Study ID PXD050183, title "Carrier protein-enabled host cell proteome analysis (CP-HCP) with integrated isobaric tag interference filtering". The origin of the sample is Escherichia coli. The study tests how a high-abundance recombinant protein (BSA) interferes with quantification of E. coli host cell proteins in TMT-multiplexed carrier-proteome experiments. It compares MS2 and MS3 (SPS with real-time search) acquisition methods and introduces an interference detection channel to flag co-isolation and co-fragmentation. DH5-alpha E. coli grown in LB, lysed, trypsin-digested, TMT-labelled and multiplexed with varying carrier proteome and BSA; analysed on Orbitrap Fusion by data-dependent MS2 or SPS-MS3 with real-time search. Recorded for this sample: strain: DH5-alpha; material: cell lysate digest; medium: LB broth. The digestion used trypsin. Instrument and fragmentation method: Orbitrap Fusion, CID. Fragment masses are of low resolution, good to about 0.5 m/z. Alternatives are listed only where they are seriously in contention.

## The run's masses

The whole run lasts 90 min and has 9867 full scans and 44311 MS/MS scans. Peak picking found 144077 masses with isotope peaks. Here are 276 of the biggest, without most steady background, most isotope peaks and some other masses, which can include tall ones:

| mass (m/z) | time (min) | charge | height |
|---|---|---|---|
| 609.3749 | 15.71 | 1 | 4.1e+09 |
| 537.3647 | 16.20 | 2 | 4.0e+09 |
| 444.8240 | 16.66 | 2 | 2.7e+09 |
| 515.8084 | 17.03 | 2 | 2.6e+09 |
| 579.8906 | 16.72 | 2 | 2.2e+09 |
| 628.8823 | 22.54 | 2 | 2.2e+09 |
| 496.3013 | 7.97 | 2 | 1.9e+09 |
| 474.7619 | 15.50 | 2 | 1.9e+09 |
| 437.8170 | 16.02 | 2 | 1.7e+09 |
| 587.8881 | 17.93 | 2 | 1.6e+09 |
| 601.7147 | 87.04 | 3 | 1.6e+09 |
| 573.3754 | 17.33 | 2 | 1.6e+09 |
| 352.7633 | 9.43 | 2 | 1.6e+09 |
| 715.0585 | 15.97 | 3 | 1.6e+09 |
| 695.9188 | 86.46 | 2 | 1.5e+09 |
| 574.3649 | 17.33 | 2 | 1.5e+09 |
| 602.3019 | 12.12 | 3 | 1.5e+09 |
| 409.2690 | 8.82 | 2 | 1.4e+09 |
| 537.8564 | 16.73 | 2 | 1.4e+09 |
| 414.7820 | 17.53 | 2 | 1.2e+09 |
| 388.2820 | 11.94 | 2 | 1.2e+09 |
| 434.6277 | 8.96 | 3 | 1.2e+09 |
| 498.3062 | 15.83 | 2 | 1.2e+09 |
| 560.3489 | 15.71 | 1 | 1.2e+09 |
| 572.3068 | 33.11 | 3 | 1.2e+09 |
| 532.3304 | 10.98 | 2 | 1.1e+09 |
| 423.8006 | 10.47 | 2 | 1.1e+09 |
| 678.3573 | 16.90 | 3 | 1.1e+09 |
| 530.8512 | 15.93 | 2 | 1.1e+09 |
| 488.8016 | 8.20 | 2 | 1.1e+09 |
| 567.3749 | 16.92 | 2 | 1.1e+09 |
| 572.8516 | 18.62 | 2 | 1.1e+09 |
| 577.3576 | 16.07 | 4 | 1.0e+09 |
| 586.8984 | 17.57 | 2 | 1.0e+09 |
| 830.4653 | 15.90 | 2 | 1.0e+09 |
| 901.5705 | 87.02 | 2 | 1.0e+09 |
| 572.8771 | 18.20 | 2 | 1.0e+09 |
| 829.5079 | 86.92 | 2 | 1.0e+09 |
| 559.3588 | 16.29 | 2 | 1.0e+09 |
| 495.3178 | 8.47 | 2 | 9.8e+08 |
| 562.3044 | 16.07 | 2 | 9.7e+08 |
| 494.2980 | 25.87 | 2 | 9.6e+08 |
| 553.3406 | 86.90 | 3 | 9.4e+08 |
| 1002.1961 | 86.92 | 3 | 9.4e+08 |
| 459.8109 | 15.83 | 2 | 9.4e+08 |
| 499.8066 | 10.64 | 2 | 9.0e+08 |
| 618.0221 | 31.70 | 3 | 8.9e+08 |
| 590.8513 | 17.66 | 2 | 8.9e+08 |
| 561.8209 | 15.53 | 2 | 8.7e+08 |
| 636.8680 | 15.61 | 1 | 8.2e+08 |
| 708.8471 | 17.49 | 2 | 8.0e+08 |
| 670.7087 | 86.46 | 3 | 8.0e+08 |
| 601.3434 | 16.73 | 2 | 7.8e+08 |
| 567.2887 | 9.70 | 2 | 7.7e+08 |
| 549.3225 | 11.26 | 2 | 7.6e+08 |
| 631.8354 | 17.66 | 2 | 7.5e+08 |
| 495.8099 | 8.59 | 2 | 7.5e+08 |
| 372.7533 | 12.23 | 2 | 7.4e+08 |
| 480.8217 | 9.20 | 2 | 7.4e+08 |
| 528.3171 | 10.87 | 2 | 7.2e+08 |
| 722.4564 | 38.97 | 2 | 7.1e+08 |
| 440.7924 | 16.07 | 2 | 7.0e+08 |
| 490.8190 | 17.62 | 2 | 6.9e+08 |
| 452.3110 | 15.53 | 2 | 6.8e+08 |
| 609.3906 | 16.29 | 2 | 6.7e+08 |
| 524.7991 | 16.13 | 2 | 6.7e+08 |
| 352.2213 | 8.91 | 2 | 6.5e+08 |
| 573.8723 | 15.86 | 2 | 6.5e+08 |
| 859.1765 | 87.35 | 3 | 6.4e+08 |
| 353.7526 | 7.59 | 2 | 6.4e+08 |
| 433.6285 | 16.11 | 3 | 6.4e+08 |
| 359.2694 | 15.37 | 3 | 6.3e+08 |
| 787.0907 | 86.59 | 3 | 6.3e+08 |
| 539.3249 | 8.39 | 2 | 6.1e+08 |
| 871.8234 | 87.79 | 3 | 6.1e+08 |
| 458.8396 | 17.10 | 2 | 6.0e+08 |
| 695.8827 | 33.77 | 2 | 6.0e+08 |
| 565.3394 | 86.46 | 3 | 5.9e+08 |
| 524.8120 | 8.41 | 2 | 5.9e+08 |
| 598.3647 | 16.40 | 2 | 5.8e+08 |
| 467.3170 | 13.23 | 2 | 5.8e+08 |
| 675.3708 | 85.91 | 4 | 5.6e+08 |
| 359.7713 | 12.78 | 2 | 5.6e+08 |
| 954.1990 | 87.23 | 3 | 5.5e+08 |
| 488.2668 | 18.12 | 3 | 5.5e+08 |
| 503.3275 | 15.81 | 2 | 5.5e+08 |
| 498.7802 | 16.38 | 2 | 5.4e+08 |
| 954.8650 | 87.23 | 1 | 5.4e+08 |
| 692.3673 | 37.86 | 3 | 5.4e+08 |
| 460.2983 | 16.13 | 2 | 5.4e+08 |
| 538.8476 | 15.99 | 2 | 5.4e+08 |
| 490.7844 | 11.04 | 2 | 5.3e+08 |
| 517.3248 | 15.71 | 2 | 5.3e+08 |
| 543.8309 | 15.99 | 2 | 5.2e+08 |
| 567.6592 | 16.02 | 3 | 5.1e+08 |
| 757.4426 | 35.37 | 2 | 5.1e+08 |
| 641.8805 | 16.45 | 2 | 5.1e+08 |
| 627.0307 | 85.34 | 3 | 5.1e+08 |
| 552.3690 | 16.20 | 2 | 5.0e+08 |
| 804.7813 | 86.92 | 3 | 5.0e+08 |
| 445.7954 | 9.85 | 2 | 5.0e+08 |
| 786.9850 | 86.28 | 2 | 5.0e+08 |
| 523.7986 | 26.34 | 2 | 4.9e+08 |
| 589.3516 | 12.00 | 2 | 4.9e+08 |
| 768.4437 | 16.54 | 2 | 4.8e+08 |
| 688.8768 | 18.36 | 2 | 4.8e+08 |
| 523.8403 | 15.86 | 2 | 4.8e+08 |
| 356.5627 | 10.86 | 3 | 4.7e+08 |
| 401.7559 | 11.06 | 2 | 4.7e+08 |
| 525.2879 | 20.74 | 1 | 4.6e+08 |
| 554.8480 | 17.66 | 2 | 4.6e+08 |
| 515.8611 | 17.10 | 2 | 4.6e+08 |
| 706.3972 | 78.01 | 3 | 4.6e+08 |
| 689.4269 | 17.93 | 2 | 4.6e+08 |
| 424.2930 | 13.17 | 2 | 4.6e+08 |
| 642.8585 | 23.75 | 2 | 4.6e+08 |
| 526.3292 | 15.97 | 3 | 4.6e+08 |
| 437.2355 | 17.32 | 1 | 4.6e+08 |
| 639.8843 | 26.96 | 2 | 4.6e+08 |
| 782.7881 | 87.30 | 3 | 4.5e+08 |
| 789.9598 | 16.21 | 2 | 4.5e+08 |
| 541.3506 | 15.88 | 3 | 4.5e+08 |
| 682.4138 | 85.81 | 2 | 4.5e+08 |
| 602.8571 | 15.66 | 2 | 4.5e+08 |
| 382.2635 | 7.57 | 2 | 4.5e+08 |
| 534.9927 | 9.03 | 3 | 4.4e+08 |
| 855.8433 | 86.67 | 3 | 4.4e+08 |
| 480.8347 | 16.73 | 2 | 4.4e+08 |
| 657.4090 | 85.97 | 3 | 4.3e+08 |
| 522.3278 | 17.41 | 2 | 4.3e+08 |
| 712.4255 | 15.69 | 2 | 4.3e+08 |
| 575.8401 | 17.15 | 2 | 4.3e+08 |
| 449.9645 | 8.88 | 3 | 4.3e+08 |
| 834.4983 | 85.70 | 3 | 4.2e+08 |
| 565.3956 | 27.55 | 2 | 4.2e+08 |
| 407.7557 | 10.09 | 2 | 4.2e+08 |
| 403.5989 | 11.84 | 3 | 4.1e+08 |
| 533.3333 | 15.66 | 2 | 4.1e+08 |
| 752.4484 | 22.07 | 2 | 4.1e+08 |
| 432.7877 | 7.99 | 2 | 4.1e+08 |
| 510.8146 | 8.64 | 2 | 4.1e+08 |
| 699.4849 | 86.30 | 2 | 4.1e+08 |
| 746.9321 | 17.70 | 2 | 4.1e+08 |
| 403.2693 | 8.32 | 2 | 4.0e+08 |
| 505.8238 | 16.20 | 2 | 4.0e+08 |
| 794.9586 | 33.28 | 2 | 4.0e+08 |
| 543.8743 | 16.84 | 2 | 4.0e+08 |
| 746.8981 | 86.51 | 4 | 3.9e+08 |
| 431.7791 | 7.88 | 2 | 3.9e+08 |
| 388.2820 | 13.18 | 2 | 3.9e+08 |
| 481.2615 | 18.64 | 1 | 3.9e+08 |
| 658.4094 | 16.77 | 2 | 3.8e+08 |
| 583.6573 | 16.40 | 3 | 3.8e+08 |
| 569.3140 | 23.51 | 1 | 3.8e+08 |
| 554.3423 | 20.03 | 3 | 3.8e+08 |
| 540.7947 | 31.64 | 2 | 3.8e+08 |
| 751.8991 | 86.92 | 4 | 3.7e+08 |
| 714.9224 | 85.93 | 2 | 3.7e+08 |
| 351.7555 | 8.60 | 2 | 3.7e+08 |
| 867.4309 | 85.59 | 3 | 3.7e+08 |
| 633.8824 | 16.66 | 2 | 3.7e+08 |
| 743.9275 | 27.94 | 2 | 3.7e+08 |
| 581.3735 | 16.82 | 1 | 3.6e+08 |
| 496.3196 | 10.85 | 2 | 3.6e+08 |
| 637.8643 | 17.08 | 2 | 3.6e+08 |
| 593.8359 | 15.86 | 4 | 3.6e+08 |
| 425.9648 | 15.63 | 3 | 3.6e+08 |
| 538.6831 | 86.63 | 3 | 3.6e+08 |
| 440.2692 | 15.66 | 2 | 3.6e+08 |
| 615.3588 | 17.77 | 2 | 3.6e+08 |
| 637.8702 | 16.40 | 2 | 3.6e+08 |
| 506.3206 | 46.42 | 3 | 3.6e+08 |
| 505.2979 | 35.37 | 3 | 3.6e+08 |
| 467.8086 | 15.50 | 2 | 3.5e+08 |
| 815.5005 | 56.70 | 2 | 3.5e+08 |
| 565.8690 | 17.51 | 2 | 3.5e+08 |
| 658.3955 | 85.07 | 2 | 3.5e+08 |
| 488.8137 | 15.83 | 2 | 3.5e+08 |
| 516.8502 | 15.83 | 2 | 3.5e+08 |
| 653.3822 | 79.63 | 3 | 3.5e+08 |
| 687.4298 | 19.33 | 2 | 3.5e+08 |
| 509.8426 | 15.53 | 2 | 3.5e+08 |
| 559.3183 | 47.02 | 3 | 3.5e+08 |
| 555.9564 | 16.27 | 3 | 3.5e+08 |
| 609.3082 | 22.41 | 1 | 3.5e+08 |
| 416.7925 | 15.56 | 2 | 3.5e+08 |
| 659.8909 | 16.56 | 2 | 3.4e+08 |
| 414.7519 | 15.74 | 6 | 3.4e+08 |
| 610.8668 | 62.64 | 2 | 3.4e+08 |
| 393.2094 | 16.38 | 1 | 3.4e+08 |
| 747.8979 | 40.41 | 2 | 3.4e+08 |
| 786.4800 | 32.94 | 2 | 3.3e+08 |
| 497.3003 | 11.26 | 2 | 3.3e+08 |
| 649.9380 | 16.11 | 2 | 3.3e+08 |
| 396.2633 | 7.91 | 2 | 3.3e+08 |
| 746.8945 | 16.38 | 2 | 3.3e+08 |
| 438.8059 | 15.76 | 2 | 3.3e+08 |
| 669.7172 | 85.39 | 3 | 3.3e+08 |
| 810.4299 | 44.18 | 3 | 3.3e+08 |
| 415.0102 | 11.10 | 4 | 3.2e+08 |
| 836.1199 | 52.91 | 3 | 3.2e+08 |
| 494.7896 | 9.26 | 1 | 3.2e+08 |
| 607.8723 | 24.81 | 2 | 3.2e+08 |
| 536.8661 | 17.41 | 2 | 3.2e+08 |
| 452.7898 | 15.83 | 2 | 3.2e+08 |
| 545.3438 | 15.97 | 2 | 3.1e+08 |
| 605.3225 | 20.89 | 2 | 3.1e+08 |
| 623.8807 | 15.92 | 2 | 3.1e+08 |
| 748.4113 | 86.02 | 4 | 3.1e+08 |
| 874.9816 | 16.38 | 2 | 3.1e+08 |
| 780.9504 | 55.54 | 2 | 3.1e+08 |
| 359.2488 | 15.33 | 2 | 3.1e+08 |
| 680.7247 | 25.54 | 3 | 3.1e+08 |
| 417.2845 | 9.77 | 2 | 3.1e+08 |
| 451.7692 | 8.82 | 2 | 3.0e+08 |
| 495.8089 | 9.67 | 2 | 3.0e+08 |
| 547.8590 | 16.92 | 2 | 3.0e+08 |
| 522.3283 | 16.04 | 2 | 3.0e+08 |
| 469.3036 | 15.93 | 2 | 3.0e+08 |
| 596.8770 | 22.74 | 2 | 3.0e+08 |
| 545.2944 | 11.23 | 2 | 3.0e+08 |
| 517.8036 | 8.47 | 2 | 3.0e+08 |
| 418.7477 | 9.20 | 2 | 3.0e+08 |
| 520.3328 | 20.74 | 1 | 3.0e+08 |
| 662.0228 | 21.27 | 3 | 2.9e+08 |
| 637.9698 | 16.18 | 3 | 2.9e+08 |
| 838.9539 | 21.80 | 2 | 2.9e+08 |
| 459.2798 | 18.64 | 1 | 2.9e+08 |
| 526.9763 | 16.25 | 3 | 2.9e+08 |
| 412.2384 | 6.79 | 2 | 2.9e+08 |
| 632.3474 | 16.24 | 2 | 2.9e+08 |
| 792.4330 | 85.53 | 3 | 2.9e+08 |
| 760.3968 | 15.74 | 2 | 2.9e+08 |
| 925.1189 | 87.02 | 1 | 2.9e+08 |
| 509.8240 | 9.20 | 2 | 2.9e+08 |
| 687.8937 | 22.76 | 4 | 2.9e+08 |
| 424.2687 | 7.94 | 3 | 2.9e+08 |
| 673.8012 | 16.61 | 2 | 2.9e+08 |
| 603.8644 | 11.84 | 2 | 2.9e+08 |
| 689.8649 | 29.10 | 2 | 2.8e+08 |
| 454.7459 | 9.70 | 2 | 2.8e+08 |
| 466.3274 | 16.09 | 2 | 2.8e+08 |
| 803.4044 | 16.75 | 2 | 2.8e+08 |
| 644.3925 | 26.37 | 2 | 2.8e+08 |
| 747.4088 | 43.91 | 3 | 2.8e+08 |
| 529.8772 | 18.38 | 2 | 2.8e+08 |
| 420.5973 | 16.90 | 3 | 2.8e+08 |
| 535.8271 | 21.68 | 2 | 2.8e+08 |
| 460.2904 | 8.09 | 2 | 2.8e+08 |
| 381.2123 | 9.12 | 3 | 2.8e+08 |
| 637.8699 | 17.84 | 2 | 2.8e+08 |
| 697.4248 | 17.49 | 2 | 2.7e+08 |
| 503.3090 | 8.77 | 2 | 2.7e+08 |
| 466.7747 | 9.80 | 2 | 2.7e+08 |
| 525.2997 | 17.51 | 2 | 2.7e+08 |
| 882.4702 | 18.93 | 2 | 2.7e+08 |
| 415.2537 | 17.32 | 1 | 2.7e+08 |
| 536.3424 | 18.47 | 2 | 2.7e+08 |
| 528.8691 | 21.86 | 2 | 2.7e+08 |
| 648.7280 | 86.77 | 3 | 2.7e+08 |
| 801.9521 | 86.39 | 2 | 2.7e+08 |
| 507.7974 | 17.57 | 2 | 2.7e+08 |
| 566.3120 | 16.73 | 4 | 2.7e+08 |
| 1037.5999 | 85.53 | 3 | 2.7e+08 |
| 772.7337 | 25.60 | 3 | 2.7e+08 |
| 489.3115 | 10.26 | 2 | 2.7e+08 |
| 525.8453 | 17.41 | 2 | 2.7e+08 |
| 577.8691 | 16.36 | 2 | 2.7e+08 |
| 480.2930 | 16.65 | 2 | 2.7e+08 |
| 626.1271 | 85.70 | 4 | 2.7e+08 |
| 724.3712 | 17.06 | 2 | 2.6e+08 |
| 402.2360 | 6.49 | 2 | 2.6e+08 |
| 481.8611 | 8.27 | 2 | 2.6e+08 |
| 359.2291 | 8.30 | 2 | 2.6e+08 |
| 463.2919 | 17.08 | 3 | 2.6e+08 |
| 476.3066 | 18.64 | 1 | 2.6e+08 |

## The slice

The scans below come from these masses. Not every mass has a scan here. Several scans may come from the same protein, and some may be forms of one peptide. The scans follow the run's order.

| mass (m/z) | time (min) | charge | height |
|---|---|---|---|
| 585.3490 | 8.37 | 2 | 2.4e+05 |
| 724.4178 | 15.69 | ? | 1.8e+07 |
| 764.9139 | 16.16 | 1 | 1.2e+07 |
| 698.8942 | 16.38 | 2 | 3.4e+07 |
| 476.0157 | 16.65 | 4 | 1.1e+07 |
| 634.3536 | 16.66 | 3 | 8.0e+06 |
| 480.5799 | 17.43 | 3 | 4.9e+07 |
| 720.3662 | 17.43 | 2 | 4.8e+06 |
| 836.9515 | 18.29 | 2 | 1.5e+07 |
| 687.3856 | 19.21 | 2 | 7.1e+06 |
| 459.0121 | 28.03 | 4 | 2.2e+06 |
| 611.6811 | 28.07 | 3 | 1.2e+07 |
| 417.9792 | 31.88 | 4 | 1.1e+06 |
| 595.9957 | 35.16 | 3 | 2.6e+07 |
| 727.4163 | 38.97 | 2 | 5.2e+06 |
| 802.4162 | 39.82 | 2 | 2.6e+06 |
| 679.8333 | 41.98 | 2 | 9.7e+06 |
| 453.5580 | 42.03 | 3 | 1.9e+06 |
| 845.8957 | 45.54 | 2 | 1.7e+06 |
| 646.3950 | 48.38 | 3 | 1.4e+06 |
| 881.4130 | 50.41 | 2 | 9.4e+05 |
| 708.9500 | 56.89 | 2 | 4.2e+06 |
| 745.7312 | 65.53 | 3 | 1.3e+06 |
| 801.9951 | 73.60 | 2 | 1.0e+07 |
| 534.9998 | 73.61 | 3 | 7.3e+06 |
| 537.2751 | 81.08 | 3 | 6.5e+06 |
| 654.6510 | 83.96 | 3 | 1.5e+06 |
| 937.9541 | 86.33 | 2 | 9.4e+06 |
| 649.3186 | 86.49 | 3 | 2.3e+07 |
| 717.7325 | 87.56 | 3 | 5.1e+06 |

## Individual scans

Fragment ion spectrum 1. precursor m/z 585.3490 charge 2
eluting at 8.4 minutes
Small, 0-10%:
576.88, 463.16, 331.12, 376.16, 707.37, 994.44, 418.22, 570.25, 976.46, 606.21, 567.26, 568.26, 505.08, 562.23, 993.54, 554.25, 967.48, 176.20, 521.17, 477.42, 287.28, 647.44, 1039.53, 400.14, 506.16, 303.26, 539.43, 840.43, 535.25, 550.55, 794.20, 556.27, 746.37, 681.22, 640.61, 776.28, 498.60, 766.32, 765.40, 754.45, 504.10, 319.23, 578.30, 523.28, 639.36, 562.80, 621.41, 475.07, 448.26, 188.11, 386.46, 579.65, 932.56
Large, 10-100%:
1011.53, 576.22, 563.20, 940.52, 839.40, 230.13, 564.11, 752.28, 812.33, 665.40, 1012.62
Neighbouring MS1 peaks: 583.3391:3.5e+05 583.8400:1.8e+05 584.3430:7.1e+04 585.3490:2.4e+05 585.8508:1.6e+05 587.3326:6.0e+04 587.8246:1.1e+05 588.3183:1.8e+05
Annotated peaks: 376.16 y1, 463.16 y2, 665.40 y4, 752.28 y5, 839.40 y6, 331.12 b1, 418.22 b2, 505.08 b3, 606.21 b4, 707.37 b5, 794.20 b6, 400.14 b2-H2O, 303.26 a1, 576.22 precursor-H2O^2, 840.43 y6 iso1
Best match: [+229.1629]-TSSTTSK[+229.1629], probability 0.99

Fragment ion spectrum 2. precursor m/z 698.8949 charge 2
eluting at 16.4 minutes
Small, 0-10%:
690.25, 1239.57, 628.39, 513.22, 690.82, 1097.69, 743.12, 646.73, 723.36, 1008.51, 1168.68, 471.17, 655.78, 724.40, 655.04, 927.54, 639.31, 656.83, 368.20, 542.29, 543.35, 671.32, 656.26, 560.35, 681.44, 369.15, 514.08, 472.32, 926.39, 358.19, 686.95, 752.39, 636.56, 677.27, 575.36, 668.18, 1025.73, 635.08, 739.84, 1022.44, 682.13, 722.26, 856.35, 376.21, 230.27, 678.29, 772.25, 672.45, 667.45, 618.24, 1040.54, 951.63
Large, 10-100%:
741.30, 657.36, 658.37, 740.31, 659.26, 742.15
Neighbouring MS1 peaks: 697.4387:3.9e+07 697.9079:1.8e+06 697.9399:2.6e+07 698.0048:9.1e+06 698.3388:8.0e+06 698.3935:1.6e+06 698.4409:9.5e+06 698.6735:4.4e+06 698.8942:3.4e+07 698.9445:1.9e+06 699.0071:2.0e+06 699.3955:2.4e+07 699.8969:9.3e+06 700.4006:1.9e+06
Annotated peaks: 740.31 y7, 471.17 b3, 542.29 b4, 657.36 b5, 723.36 y7-NH3, 639.31 b5-H2O
Best match: [+229.1629]-AGLADPNRPIGS, probability 0.99

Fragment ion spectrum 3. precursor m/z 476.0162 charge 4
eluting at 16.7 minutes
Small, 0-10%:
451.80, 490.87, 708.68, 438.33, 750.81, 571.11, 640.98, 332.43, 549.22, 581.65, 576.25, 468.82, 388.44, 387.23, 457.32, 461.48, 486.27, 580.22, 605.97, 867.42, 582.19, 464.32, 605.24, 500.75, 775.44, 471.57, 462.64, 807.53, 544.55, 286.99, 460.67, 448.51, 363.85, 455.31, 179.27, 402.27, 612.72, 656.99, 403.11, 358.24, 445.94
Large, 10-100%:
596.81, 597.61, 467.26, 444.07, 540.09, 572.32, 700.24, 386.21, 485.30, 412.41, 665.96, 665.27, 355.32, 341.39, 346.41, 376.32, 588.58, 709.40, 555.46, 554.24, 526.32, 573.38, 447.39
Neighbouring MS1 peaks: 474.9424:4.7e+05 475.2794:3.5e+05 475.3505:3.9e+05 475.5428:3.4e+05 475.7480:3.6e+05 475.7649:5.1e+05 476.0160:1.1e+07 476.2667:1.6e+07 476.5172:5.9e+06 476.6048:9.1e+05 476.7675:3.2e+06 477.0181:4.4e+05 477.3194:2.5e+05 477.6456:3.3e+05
Annotated peaks: 402.27 y3, 549.22 y4, 775.44 y6, 540.09 y8^2, 596.81 y9^2, 665.27 y10^2, 444.07 y10^3, 386.21 b2, 485.30 b3, 572.32 b4, 709.40 b5, 355.32 b5^2, 412.41 b6^2, 376.32 b8^3, 451.80 b10^3, 554.24 b4-H2O, 358.24 a2, 387.23 b2 iso1, 486.27 b3 iso1, 573.38 b4 iso1
Best match: [+229.1629]-GVVSHNFRPEFINR, probability 0.99

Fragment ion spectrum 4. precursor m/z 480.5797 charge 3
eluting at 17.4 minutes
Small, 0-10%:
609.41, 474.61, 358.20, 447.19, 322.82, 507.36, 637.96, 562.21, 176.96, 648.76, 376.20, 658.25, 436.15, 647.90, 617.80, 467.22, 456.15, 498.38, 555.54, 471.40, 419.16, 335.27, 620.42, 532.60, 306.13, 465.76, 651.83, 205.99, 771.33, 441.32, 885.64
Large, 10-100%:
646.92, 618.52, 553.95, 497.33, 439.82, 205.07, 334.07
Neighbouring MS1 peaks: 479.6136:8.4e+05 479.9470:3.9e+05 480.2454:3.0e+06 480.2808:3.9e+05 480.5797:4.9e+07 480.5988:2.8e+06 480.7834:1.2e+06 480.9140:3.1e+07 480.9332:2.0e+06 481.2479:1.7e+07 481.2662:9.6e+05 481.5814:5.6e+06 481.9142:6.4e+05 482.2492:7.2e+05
Annotated peaks: 376.20 y1, 507.36 y2, 322.82 y3^2, 439.82 y5^2, 497.33 y6^2, 553.95 y7^2, 618.52 y8^2, 646.92 y9^2, 205.07 b2, 334.07 b3, 447.19 b4, 562.21 b5, 467.22 b8^2, 609.41 y8-H2O^2, 637.96 y9-H2O^2, 419.16 a4, 474.61 precursor-H2O^3
Best match: FGELDYAHMK[+229.1629], probability 0.99

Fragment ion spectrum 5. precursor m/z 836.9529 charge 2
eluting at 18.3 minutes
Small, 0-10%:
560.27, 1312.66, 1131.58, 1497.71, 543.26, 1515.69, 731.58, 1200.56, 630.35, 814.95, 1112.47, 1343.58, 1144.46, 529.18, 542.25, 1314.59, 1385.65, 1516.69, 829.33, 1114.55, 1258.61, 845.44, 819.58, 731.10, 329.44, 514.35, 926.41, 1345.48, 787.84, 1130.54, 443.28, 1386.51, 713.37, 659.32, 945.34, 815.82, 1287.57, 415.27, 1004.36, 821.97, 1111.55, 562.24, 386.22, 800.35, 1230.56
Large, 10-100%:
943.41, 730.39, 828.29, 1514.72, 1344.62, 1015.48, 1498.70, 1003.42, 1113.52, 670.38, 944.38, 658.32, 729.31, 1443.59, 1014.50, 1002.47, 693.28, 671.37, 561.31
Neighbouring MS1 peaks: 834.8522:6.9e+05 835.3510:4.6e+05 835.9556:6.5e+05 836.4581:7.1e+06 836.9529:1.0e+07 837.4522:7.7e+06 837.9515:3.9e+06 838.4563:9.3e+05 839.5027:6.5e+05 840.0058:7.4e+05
Annotated peaks: 560.27 y5, 659.32 y6, 730.39 y7, 845.44 y8, 1015.48 y10, 1144.46 y11, 1258.61 y12, 415.27 b2, 529.18 b3, 658.32 b4, 729.31 b5, 943.41 b7, 1014.50 b8, 1113.52 b9, 1200.56 b10, 1314.59 b11, 1385.65 b12, 1498.70 b13, 542.25 y5-H2O, 543.26 y5-NH3, 713.37 y7-NH3, 630.35 a4, 800.35 a6, 1114.55 b9 iso1, 1386.51 b12 iso1
Best match: [+229.1629]-GQNEAVDAVSNAIR, probability 0.99

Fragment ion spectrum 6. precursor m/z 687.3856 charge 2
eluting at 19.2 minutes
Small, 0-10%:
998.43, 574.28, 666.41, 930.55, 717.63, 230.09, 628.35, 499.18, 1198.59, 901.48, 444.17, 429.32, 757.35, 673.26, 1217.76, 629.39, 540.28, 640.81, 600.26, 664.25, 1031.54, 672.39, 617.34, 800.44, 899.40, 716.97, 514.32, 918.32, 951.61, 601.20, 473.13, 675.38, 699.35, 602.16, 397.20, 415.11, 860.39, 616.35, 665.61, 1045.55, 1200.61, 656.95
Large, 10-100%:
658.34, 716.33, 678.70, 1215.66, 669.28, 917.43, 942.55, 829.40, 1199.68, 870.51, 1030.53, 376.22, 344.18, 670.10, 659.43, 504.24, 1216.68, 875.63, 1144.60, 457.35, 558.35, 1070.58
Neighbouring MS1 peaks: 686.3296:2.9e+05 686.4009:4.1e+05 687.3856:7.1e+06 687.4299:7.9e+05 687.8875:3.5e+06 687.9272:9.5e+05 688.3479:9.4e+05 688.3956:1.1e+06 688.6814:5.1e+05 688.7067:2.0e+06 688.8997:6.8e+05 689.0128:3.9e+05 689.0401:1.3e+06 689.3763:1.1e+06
Annotated peaks: 658.34 y5, 860.39 y7, 917.43 y8, 1030.53 y9, 344.18 b1, 457.35 b2, 514.32 b3, 716.33 b5, 829.40 b6, 942.55 b7, 1070.58 b8, 1199.68 b9, 415.11 y3-NH3, 899.40 y8-H2O, 699.35 b5-NH3, 429.32 a2, 678.70 precursor-H2O^2, 659.43 y5 iso1, 918.32 y8 iso1, 1031.54 y9 iso1, 1200.61 b9 iso1
Best match: [+229.1629]-NLGSDLIQER, probability 0.99

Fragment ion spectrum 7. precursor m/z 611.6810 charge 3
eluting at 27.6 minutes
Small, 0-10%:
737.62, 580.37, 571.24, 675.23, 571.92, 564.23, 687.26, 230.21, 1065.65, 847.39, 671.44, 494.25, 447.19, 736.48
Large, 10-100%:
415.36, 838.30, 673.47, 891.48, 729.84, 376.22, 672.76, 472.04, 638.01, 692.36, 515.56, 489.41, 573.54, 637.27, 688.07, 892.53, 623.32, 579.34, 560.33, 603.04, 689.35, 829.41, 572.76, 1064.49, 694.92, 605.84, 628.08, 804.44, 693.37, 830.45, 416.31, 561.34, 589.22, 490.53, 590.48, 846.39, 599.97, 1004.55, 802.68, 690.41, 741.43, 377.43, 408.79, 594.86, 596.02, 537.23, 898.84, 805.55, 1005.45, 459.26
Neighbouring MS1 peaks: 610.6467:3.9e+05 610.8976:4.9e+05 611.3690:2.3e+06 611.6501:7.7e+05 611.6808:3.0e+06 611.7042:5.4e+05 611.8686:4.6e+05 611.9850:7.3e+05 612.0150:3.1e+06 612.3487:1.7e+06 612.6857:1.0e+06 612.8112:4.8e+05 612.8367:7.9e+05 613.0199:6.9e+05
Annotated peaks: 376.22 y1, 489.41 y2, 560.33 y3, 689.35 y4, 804.44 y5, 891.48 y6, 1004.55 y7, 571.24 y8^2, 628.08 y9^2, 579.34 b3, 829.41 b5, 415.36 b5^2, 472.04 b6^2, 515.56 b7^2, 572.76 b8^2, 637.27 b9^2, 672.76 b10^2, 729.84 b11^2, 671.44 y4-H2O, 692.36 b4 or y10^2, 605.84 precursor-H2O^3, 490.53 y2 iso1, 580.37 b3 iso1, 690.41 y4 iso1, 805.55 y5 iso1, 892.53 y6 iso1, 1005.45 y7 iso1
Best match: [+229.1629]-GYEIHISDEALK[+229.1629], probability 0.99

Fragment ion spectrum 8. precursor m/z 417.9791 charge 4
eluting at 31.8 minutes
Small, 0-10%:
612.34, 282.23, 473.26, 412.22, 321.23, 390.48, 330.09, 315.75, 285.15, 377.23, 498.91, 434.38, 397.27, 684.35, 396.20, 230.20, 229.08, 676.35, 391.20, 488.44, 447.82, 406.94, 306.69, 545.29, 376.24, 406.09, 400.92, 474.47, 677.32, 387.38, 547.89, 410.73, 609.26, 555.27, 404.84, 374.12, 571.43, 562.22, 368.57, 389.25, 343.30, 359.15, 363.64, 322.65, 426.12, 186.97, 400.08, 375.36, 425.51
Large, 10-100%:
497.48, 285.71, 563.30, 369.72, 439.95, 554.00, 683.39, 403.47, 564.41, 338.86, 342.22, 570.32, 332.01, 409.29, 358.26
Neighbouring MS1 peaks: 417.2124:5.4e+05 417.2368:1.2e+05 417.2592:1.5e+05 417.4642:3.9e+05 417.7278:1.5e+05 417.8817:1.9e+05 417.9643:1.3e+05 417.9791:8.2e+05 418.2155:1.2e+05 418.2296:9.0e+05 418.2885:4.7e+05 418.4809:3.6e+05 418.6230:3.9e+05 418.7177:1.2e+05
Against scan 4, this peptide measures about 229.17 Da heavier. Recurring here: that scan's y1, y5^2, y6^2 and y7^2. Shifted by that mass: scan 4's b2 to 434.38, b3 to 563.30, b4 to 676.35.
Annotated peaks: 376.24 y1, 439.95 y5^2, 497.48 y6^2, 332.01 y6^3, 554.00 y7^2, 369.72 y7^3, 377.23 b1, 434.38 b2, 563.30 b3, 676.35 b4, 338.86 b4^2, 358.26 y1-H2O or y4^2, 564.41 b3 iso1, 677.32 b4 iso1
Best match: [+229.1629]-FGELDYAHMK[+229.1629], probability 0.99

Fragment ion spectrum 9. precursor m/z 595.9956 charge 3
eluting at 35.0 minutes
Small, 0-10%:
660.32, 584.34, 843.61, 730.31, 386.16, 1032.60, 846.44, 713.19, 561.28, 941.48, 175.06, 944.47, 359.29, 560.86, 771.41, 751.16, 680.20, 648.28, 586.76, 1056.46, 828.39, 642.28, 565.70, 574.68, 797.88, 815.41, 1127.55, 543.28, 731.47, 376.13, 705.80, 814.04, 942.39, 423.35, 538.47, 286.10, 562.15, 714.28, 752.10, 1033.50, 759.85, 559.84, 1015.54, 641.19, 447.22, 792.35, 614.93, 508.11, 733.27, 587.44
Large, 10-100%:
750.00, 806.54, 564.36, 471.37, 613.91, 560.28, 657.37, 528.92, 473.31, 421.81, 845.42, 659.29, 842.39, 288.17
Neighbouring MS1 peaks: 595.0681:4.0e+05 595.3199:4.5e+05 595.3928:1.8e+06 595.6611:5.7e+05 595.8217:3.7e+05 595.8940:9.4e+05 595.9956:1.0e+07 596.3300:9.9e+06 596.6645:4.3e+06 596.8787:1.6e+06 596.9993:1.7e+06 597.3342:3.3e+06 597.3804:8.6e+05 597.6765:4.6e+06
Compared with scan 5, the neutral mass is about 113.07 Da heavier. Shared peaks include scan 5's y5, y6, y7, y8 and y10. Moved by the same mass: scan 5's b4 to 771.41 (b5 here), b5 to 842.39 (b6 here), b7 to 1056.46 (b8 here), b8 to 1127.55 (b9 here).
Annotated peaks: 175.06 y1, 288.17 y2, 359.29 y3, 473.31 y4, 560.28 y5, 659.29 y6, 730.31 y7, 845.42 y8, 423.35 y8^2, 944.47 y9, 1015.54 y10, 771.41 b5, 842.39 b6, 421.81 b6^2, 941.48 b7, 471.37 b7^2, 1056.46 b8, 528.92 b8^2, 1127.55 b9, 564.36 b9^2, 613.91 b10^2, 657.37 b11^2, 750.00 b13^2, 806.54 b14^2, 543.28 y5-NH3, 828.39 y8-NH3, 660.32 y6 iso1, 731.47 y7 iso1, 846.44 y8 iso1, 942.39 b7 iso1
Best match: [+229.1629]-IGQNEAVDAVSNAIR, probability 0.99

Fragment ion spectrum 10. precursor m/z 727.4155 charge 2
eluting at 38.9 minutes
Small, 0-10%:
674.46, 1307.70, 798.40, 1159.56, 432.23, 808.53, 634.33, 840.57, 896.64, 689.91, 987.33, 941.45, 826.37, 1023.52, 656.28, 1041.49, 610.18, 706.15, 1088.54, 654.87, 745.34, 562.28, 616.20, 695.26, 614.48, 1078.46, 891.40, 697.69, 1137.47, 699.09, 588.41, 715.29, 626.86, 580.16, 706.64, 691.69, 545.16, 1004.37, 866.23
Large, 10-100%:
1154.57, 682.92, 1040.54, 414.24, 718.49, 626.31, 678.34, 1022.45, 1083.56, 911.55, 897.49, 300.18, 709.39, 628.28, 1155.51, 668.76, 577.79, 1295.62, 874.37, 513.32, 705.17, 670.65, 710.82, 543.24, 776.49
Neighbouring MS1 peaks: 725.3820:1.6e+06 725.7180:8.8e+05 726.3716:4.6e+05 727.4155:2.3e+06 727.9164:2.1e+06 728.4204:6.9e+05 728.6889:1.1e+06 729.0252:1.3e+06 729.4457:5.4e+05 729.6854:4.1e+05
Annotated peaks: 300.18 y3, 543.24 y5, 656.28 y6, 1040.54 y9, 798.40 b5, 911.55 b6, 1154.57 b8, 414.24 y4 or b2, 1022.45 y9-H2O or b7-H2O, 718.49 precursor-H2O^2, 1041.49 y9 iso1, 1155.51 b8 iso1
Best match: [+229.1629]-AIQQQIENPLA, probability 0.99

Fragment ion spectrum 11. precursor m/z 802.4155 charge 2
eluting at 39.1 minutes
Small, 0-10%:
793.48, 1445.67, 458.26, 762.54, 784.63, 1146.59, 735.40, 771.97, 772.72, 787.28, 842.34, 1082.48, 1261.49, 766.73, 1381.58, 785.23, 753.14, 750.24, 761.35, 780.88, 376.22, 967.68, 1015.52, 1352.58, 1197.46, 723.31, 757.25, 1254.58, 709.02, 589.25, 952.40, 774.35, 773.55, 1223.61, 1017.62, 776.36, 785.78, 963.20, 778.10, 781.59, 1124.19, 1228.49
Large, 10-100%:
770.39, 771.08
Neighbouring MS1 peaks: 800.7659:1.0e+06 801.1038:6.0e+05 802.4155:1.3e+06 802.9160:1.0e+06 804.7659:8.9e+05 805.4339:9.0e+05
Annotated peaks: 376.22 y1, 1146.59 y7, 1261.49 y8, 458.26 b2, 1228.49 b8, 787.28 b5-H2O, 1082.48 b7-NH3, 793.48 precursor-H2O^2
Best match: [+229.1629]-IDMSEFM[+15.9949]EK[+229.1629], probability 0.90

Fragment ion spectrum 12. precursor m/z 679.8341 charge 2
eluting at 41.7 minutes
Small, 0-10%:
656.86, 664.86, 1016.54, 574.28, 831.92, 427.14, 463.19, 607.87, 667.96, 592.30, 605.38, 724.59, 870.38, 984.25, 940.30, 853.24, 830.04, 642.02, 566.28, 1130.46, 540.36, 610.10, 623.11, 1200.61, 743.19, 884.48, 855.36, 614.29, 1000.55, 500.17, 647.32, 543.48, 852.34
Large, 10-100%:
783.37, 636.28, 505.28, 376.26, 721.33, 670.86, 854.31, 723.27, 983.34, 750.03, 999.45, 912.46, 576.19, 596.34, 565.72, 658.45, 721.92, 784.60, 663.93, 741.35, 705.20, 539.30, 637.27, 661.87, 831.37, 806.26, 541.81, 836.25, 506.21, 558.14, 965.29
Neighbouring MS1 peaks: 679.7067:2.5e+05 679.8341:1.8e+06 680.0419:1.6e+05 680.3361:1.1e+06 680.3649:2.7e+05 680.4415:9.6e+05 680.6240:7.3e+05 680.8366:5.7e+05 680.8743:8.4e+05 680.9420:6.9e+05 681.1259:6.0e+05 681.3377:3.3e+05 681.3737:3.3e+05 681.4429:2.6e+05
Annotated peaks: 376.26 y1, 505.28 y2, 636.28 y3, 783.37 y4, 912.46 y5, 999.45 y6, 500.17 y6^2, 1130.46 y7, 565.72 y7^2, 576.19 b5, 723.27 b6, 854.31 b7, 983.34 b8, 614.29 y8-H2O^2, 558.14 b5-H2O, 705.20 b6-H2O, 836.25 b7-H2O, 965.29 b8-H2O, 670.86 precursor-H2O^2, 506.21 y2 iso1, 637.27 y3 iso1, 855.36 b7 iso1, 984.25 b8 iso1, 1000.55 y6 iso1
Best match: IDMSEFMEK[+229.1629], probability 0.99

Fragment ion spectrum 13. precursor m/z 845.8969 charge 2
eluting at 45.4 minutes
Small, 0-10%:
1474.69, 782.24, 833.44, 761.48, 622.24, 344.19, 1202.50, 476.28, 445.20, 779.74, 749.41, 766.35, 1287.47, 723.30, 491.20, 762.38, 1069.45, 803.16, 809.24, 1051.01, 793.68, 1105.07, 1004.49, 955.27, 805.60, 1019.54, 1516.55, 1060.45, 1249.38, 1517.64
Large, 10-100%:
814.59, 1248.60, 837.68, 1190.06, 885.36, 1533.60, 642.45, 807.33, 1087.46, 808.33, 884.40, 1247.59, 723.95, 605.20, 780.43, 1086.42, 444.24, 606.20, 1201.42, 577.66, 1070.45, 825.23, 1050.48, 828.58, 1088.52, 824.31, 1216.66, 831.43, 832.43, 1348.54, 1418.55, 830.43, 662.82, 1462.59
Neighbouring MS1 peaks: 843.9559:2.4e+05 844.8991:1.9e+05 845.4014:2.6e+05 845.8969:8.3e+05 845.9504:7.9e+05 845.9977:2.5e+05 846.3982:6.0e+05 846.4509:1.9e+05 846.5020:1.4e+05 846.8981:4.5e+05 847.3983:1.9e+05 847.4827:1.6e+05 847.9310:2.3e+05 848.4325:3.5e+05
Annotated peaks: 476.28 y4, 807.33 y7, 344.19 b1, 491.20 b2, 622.24 b3, 884.40 b5, 1086.42 b7, 1516.55 b11, 605.20 y5 or b3-NH3, 837.68 precursor-NH3^2, 1517.64 b11 iso1
Best match: [+229.1629]-NFMFDSDEAMVR, probability 0.99

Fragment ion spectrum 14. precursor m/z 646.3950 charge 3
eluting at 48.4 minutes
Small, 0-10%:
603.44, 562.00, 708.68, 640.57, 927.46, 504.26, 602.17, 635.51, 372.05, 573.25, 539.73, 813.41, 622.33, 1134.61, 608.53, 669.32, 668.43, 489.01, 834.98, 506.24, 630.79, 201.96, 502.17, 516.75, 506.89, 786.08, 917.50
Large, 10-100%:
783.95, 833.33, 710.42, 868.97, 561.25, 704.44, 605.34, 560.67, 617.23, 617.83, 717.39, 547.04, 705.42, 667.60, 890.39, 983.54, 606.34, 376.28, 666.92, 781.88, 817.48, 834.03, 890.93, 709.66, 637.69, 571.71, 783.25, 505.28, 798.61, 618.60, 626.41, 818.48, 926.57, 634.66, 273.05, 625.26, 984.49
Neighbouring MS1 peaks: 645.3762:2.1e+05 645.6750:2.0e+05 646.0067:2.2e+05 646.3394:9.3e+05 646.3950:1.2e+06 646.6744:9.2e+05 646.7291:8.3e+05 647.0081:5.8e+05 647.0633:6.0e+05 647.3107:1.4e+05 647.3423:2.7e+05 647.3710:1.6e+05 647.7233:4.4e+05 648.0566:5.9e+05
Annotated peaks: 376.28 y1, 504.26 y2, 605.34 y3, 704.44 y4, 817.48 y5, 813.41 b5, 926.57 b6, 983.54 b7, 561.25 b8^2, 617.23 b9^2, 666.92 b10^2, 717.39 b11^2, 781.88 b12^2, 640.57 precursor-H2O^3, 606.34 y3 iso1, 705.42 y4 iso1, 927.46 b6 iso1, 984.49 b7 iso1
Best match: [+229.1629]-VQENLIGHLVTQK[+229.1629], probability 0.99

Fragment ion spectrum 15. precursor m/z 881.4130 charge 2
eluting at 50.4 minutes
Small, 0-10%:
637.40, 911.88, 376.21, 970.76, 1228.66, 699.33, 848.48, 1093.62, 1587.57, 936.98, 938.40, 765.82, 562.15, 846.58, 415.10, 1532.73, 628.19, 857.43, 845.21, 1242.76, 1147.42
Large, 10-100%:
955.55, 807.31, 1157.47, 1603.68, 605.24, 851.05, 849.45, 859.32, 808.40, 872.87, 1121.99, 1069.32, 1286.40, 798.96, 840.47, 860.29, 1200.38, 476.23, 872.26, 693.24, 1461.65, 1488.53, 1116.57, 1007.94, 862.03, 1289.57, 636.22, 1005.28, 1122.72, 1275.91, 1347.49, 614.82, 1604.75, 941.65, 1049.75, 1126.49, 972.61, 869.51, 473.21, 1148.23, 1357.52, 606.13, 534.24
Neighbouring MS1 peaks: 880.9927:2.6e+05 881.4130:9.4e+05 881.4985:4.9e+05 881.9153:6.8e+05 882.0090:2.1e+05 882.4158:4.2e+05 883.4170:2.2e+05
Against scan 13, the neutral mass is about 71.03 Da heavier. Shared peaks include that scan's y4 and y7. Moved by the same mass: scan 13's b1 to 415.10 (b2 here), b2 to 562.15 (b3 here), b3 to 693.24 (b4 here), b5 to 955.55 (b6 here), b7 to 1157.47 (b8 here).
Annotated peaks: 476.23 y4, 605.24 y5, 807.31 y7, 1069.32 y9, 1200.38 y10, 1347.49 y11, 1461.65 y12, 415.10 b2, 562.15 b3, 693.24 b4, 840.47 b5, 955.55 b6, 1157.47 b8, 1286.40 b9, 1357.52 b10, 1488.53 b11, 1587.57 b12, 938.40 b6-NH3, 534.24 a3, 872.26 precursor-H2O^2, 606.13 y5 iso1, 808.40 y7 iso1
Best match: [+229.1629]-ANFMFDSDEAMVR, probability 0.99

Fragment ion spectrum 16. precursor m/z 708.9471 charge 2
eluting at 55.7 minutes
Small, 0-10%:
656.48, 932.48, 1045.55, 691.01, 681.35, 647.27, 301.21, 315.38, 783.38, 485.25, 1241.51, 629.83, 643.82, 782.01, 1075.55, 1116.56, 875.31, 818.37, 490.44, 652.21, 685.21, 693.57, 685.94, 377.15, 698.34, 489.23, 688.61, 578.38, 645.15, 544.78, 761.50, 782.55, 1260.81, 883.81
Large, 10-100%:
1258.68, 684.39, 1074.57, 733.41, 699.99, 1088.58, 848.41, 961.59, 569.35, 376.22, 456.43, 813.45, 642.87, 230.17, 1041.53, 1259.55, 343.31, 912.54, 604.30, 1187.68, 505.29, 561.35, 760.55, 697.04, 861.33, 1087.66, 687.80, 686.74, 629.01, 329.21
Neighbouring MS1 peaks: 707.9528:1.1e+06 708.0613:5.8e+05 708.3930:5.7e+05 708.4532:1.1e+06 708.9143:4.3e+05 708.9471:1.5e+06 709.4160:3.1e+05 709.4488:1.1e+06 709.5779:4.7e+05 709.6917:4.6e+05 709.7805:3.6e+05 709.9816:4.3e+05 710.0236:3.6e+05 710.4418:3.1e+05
Annotated peaks: 376.22 y1, 505.29 y2, 604.30 y3, 733.41 y4, 848.41 y5, 961.59 y6, 1074.57 y7, 343.31 b1, 456.43 b2, 569.35 b3, 684.39 b4, 813.45 b5, 912.54 b6, 1041.53 b7, 699.99 precursor-H2O^2, 377.15 y1 iso1, 685.21 b4 iso1, 1075.55 y7 iso1
Best match: [+229.1629]-ILLDEVEK[+229.1629], probability 0.99

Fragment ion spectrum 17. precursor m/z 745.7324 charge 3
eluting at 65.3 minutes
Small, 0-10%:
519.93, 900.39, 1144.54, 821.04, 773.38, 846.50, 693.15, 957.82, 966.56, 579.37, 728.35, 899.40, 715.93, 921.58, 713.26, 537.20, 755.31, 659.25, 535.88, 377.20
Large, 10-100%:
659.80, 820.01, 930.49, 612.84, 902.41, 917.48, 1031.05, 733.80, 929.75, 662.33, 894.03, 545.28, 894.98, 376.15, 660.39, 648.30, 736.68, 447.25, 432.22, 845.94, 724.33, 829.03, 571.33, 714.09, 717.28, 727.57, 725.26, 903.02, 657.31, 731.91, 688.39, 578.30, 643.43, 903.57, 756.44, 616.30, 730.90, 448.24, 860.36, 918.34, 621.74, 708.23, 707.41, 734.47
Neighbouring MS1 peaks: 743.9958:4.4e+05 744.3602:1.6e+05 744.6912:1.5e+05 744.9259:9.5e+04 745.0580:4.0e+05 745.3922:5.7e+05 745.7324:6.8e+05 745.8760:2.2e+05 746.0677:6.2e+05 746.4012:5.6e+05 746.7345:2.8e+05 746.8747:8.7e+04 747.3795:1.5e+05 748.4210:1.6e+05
Annotated peaks: 432.22 y3, 545.28 y4, 773.38 y6, 860.36 y7, 917.48 y8, 1144.54 y10, 616.30 y11^2, 643.43 b4, 756.44 b5, 659.80 b10^2, 688.39 b11^2, 845.94 b14^2, 902.41 b15^2, 966.56 b16^2, 1031.05 b17^2, 755.31 y6-H2O, 899.40 y8-H2O, 918.34 y8 iso1
Best match: [+229.1629]-NTVVIM[+15.9949]TSNLGSDLIQER, probability 0.99

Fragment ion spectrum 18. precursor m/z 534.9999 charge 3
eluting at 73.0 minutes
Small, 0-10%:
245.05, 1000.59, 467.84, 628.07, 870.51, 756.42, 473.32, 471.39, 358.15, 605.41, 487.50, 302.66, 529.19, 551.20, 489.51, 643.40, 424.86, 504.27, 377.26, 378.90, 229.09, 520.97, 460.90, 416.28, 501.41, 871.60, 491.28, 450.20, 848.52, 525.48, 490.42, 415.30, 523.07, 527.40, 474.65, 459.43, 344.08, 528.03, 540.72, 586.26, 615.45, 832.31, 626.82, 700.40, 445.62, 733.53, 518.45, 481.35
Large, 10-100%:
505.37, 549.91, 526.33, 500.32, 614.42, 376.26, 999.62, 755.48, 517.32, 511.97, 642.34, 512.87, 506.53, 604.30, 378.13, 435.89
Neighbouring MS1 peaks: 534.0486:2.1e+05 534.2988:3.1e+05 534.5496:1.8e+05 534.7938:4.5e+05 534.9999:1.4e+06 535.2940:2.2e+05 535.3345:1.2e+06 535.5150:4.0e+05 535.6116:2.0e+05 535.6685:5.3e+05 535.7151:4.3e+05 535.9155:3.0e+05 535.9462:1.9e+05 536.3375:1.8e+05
Against scan 16, this peptide measures about 186.10 Da heavier. Recurring here: that scan's y1, y2, y3 and y5. Moved by the same mass: scan 16's b2 to 642.34 (b4 here), b3 to 755.48 (b5 here), b4 to 870.51 (b6 here), b5 to 999.62 (b7 here).
Annotated peaks: 376.26 y1, 505.37 y2, 604.30 y3, 848.52 y5, 424.86 y5^2, 416.28 b2, 642.34 b4, 755.48 b5, 378.13 b5^2, 870.51 b6, 435.89 b6^2, 999.62 b7, 500.32 b7^2, 549.91 b8^2, 614.42 b9^2, 377.26 y1 iso1, 506.53 y2 iso1, 643.40 b4 iso1, 756.42 b5 iso1, 871.60 b6 iso1, 1000.59 b7 iso1
Best match: [+229.1629]-SVILLDEVEK[+229.1629], probability 0.99

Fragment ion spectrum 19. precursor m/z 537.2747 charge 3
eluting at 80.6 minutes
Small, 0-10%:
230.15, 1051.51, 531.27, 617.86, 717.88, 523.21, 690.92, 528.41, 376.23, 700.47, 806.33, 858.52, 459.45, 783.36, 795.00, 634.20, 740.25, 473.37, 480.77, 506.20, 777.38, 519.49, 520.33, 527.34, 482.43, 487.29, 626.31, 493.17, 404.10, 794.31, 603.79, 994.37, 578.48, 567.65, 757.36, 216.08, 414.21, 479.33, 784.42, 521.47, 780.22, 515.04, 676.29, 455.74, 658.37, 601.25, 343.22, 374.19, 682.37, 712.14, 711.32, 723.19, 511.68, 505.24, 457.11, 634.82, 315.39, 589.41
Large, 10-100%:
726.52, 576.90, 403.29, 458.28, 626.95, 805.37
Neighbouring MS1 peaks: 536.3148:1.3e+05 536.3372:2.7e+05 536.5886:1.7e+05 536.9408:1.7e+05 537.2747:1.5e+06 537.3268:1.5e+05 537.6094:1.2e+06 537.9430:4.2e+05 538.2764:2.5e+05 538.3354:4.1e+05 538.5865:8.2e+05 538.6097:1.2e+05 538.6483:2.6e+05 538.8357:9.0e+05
Annotated peaks: 376.23 y1, 527.34 y2, 576.90 y7^2, 634.20 y8^2, 458.28 b2, 617.86 b8^2, 403.29 y4^2 or b5^2, 805.37 y4 or b5, 531.27 precursor-H2O^3, 459.45 b2 iso1
Best match: [+229.1629]-IDMSEFMEK[+229.1629] plus a sodium ion in place of a proton (+21.982 Da), site not determined, probability 0.90

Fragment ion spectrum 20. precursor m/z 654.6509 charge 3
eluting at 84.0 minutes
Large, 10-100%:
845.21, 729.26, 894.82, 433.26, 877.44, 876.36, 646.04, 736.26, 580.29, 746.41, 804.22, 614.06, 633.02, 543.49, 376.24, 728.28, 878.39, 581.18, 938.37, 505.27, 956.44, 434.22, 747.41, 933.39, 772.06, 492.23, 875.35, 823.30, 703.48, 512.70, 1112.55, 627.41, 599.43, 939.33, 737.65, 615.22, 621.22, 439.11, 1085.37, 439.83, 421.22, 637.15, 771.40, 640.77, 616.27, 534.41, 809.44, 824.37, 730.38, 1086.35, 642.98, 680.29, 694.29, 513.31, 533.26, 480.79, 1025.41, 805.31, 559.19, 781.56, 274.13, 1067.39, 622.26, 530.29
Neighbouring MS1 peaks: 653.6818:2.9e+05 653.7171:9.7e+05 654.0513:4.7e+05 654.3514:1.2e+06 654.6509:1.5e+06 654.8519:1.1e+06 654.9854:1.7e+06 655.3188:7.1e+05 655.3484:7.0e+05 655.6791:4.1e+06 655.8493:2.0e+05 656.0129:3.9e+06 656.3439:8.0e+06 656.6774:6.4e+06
Annotated peaks: 274.13 y2, 421.22 y3, 492.23 y4, 621.22 y5, 736.26 y6, 823.30 y7, 938.37 y8, 1085.37 y9, 543.49 y9^2, 599.43 b4, 746.41 b5, 877.44 b6, 512.70 b7^2, 614.06 b9^2, 771.40 b12^2, 845.21 b13^2, 894.82 b14^2, 534.41 y9-H2O^2, 824.37 y7 iso1, 878.39 b6 iso1, 939.33 y8 iso1, 1086.35 y9 iso1
Best match: [+229.1629]-ALANFMFDSDEAM[+15.9949]VR, probability 0.99

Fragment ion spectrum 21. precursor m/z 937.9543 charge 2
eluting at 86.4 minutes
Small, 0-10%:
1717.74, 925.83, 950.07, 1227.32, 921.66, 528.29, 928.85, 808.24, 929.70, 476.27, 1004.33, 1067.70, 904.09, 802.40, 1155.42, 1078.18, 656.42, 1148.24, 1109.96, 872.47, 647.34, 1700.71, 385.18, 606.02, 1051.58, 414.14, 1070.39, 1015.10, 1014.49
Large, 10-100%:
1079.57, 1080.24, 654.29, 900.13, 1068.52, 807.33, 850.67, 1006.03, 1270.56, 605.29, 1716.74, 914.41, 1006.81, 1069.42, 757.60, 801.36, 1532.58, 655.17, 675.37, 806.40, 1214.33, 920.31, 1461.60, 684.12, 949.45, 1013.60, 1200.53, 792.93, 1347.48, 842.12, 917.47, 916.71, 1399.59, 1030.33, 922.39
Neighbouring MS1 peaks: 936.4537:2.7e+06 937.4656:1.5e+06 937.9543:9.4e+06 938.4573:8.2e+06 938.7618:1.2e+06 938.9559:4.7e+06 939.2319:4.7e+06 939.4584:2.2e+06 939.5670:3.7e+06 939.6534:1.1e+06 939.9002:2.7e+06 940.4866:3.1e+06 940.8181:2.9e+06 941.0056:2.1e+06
Compared with scan 15, this peptide measures about 113.08 Da heavier. Shared peaks include scan 15's y4, y5, y7, y9, y10, y11 and y12. Moved by the same mass: scan 15's b2 to 528.29 (b3 here), b3 to 675.37 (b4 here), b4 to 806.40 (b5 here), b6 to 1068.52 (b7 here), b8 to 1270.56 (b9 here).
Annotated peaks: 476.27 y4, 605.29 y5, 807.33 y7, 922.39 y8, 1069.42 y9, 1200.53 y10, 1347.48 y11, 1461.60 y12, 1532.58 y13, 414.14 b2, 528.29 b3, 675.37 b4, 806.40 b5, 1068.52 b7, 1155.42 b8, 1270.56 b9, 1399.59 b10, 1700.71 b13, 647.34 a4, 928.85 precursor-H2O^2, 808.24 y7 iso1, 1070.39 y9 iso1
Best match: [+229.1629]-LANFMFDSDEAMVR, probability 0.99

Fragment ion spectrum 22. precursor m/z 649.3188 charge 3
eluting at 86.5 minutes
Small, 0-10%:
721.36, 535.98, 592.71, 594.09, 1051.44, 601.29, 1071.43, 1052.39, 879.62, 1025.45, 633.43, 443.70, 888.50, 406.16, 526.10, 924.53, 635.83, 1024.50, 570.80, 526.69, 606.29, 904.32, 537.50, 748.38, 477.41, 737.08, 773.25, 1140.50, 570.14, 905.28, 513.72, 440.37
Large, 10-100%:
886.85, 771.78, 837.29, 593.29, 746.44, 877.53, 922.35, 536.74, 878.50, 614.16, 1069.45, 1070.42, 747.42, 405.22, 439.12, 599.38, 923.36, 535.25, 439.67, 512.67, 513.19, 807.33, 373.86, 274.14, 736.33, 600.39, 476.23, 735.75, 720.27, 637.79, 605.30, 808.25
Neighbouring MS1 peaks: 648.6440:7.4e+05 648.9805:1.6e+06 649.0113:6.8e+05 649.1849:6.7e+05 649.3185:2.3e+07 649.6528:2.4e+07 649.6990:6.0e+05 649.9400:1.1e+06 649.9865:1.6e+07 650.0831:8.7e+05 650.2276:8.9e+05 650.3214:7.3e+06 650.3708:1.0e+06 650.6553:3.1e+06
Relative to scan 20, this peptide measures about 16.00 Da lighter. Shared peaks include that scan's b4, b5, b7^2, b9^2, b12^2 and y2. Moved by the same mass, divided by the ion's charge: that scan's b13^2 to 837.29, b14^2 to 886.85, y3 to 405.22, y4 to 476.23, y5 to 605.30.
Annotated peaks: 274.14 y2, 405.22 y3, 476.23 y4, 605.30 y5, 720.27 y6, 807.33 y7, 922.35 y8, 1069.45 y9, 535.25 y9^2, 599.38 b4, 746.44 b5, 373.86 b5^2, 1024.50 b7, 512.67 b7^2, 614.16 b9^2, 736.33 b11^2, 771.78 b12^2, 837.29 b13^2, 886.85 b14^2, 1051.44 y9-H2O, 877.53 b6 or b14-H2O^2, 406.16 y3 iso1, 477.41 y4 iso1, 606.29 y5 iso1, 747.42 b5 iso1, 808.25 y7 iso1, 923.36 y8 iso1
Best match: [+229.1629]-ALANFMFDSDEAMVR, probability 0.99

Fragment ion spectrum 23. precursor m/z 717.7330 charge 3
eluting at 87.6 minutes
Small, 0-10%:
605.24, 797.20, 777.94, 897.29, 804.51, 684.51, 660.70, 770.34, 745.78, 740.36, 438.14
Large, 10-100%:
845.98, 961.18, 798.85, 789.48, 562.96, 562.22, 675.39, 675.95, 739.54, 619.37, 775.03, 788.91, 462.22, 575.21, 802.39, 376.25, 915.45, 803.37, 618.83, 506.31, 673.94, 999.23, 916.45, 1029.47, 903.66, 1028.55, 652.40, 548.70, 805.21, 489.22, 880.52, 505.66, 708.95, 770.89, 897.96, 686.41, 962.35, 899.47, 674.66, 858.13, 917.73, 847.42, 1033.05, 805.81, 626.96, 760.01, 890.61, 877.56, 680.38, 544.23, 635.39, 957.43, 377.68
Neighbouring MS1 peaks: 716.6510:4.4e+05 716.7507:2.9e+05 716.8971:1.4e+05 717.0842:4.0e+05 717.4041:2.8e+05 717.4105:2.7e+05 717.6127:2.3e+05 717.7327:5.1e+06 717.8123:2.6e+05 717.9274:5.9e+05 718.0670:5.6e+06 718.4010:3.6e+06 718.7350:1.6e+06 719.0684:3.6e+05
Annotated peaks: 462.22 y4, 575.21 y5, 802.39 y7, 915.45 y8, 1028.55 y9, 438.14 b2, 562.22 b8^2, 618.83 b9^2, 675.39 b10^2, 739.54 b11^2, 788.91 b12^2, 845.98 b13^2
Best match: [+229.1629]-AHPDVFNILLQVLDDGR, probability 0.99

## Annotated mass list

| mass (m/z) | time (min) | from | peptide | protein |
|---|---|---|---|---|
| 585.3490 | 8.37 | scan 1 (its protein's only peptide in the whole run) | [+229.1629]-TSSTTSK[+229.1629] | waaS (rests on one peptide) |
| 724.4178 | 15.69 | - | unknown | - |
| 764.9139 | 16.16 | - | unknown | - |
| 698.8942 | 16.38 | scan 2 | [+229.1629]-AGLADPNRPIGS | clpB |
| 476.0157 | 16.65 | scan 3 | [+229.1629]-GVVSHNFRPEFINR | clpB |
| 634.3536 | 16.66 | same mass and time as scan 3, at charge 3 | [+229.1629]-GVVSHNFRPEFINR | clpB |
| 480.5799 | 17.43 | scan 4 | FGELDYAHMK[+229.1629] | clpB |
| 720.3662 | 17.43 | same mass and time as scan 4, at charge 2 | FGELDYAHMK[+229.1629] | clpB |
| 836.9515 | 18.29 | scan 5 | [+229.1629]-GQNEAVDAVSNAIR | clpB |
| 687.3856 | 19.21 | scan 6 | [+229.1629]-NLGSDLIQER | clpB |
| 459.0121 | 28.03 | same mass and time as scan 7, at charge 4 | [+229.1629]-GYEIHISDEALK[+229.1629] | clpB |
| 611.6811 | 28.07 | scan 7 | [+229.1629]-GYEIHISDEALK[+229.1629] | clpB |
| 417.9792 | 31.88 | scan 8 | [+229.1629]-FGELDYAHMK[+229.1629] | clpB |
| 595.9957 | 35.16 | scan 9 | [+229.1629]-IGQNEAVDAVSNAIR | clpB |
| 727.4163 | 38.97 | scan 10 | [+229.1629]-AIQQQIENPLA | clpB |
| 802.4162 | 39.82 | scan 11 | [+229.1629]-IDMSEFM[+15.9949]EK[+229.1629] | clpB |
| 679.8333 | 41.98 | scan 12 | IDMSEFMEK[+229.1629] | clpB |
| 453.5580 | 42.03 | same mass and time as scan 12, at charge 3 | IDMSEFMEK[+229.1629] | clpB |
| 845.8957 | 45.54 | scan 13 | [+229.1629]-NFMFDSDEAMVR | clpB |
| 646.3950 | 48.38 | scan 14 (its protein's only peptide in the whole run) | [+229.1629]-VQENLIGHLVTQK[+229.1629] | syd (rests on one peptide) |
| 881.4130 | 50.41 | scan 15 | [+229.1629]-ANFMFDSDEAMVR | clpB |
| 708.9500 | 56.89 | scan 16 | [+229.1629]-ILLDEVEK[+229.1629] | clpB |
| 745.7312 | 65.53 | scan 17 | [+229.1629]-NTVVIM[+15.9949]TSNLGSDLIQER | clpB |
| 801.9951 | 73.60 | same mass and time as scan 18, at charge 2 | [+229.1629]-SVILLDEVEK[+229.1629] | clpB |
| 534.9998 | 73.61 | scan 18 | [+229.1629]-SVILLDEVEK[+229.1629] | clpB |
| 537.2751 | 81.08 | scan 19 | [+229.1629]-IDMSEFMEK[+229.1629] with a sodium ion in place of a proton (+21.982 Da); the site is not settled | clpB |
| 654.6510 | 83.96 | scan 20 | [+229.1629]-ALANFMFDSDEAM[+15.9949]VR | clpB |
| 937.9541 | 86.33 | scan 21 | [+229.1629]-LANFMFDSDEAMVR | clpB |
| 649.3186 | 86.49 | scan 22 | [+229.1629]-ALANFMFDSDEAMVR | clpB |
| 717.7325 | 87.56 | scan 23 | [+229.1629]-AHPDVFNILLQVLDDGR | clpB |

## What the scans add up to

- Scans 2, 3, 4, 5, 6, 7, 8, 9, 10, 11, 12, 13, 15, 16, 17, 18, 19, 20, 21, 22 and 23: 17 peptides of Chaperone protein ClpB (clpB, P63285). These scans cover residues 571-585, 589-600, 617-640, 672-698, 711-738, 743-756, 790-801 and 820-830 of its 857 residues.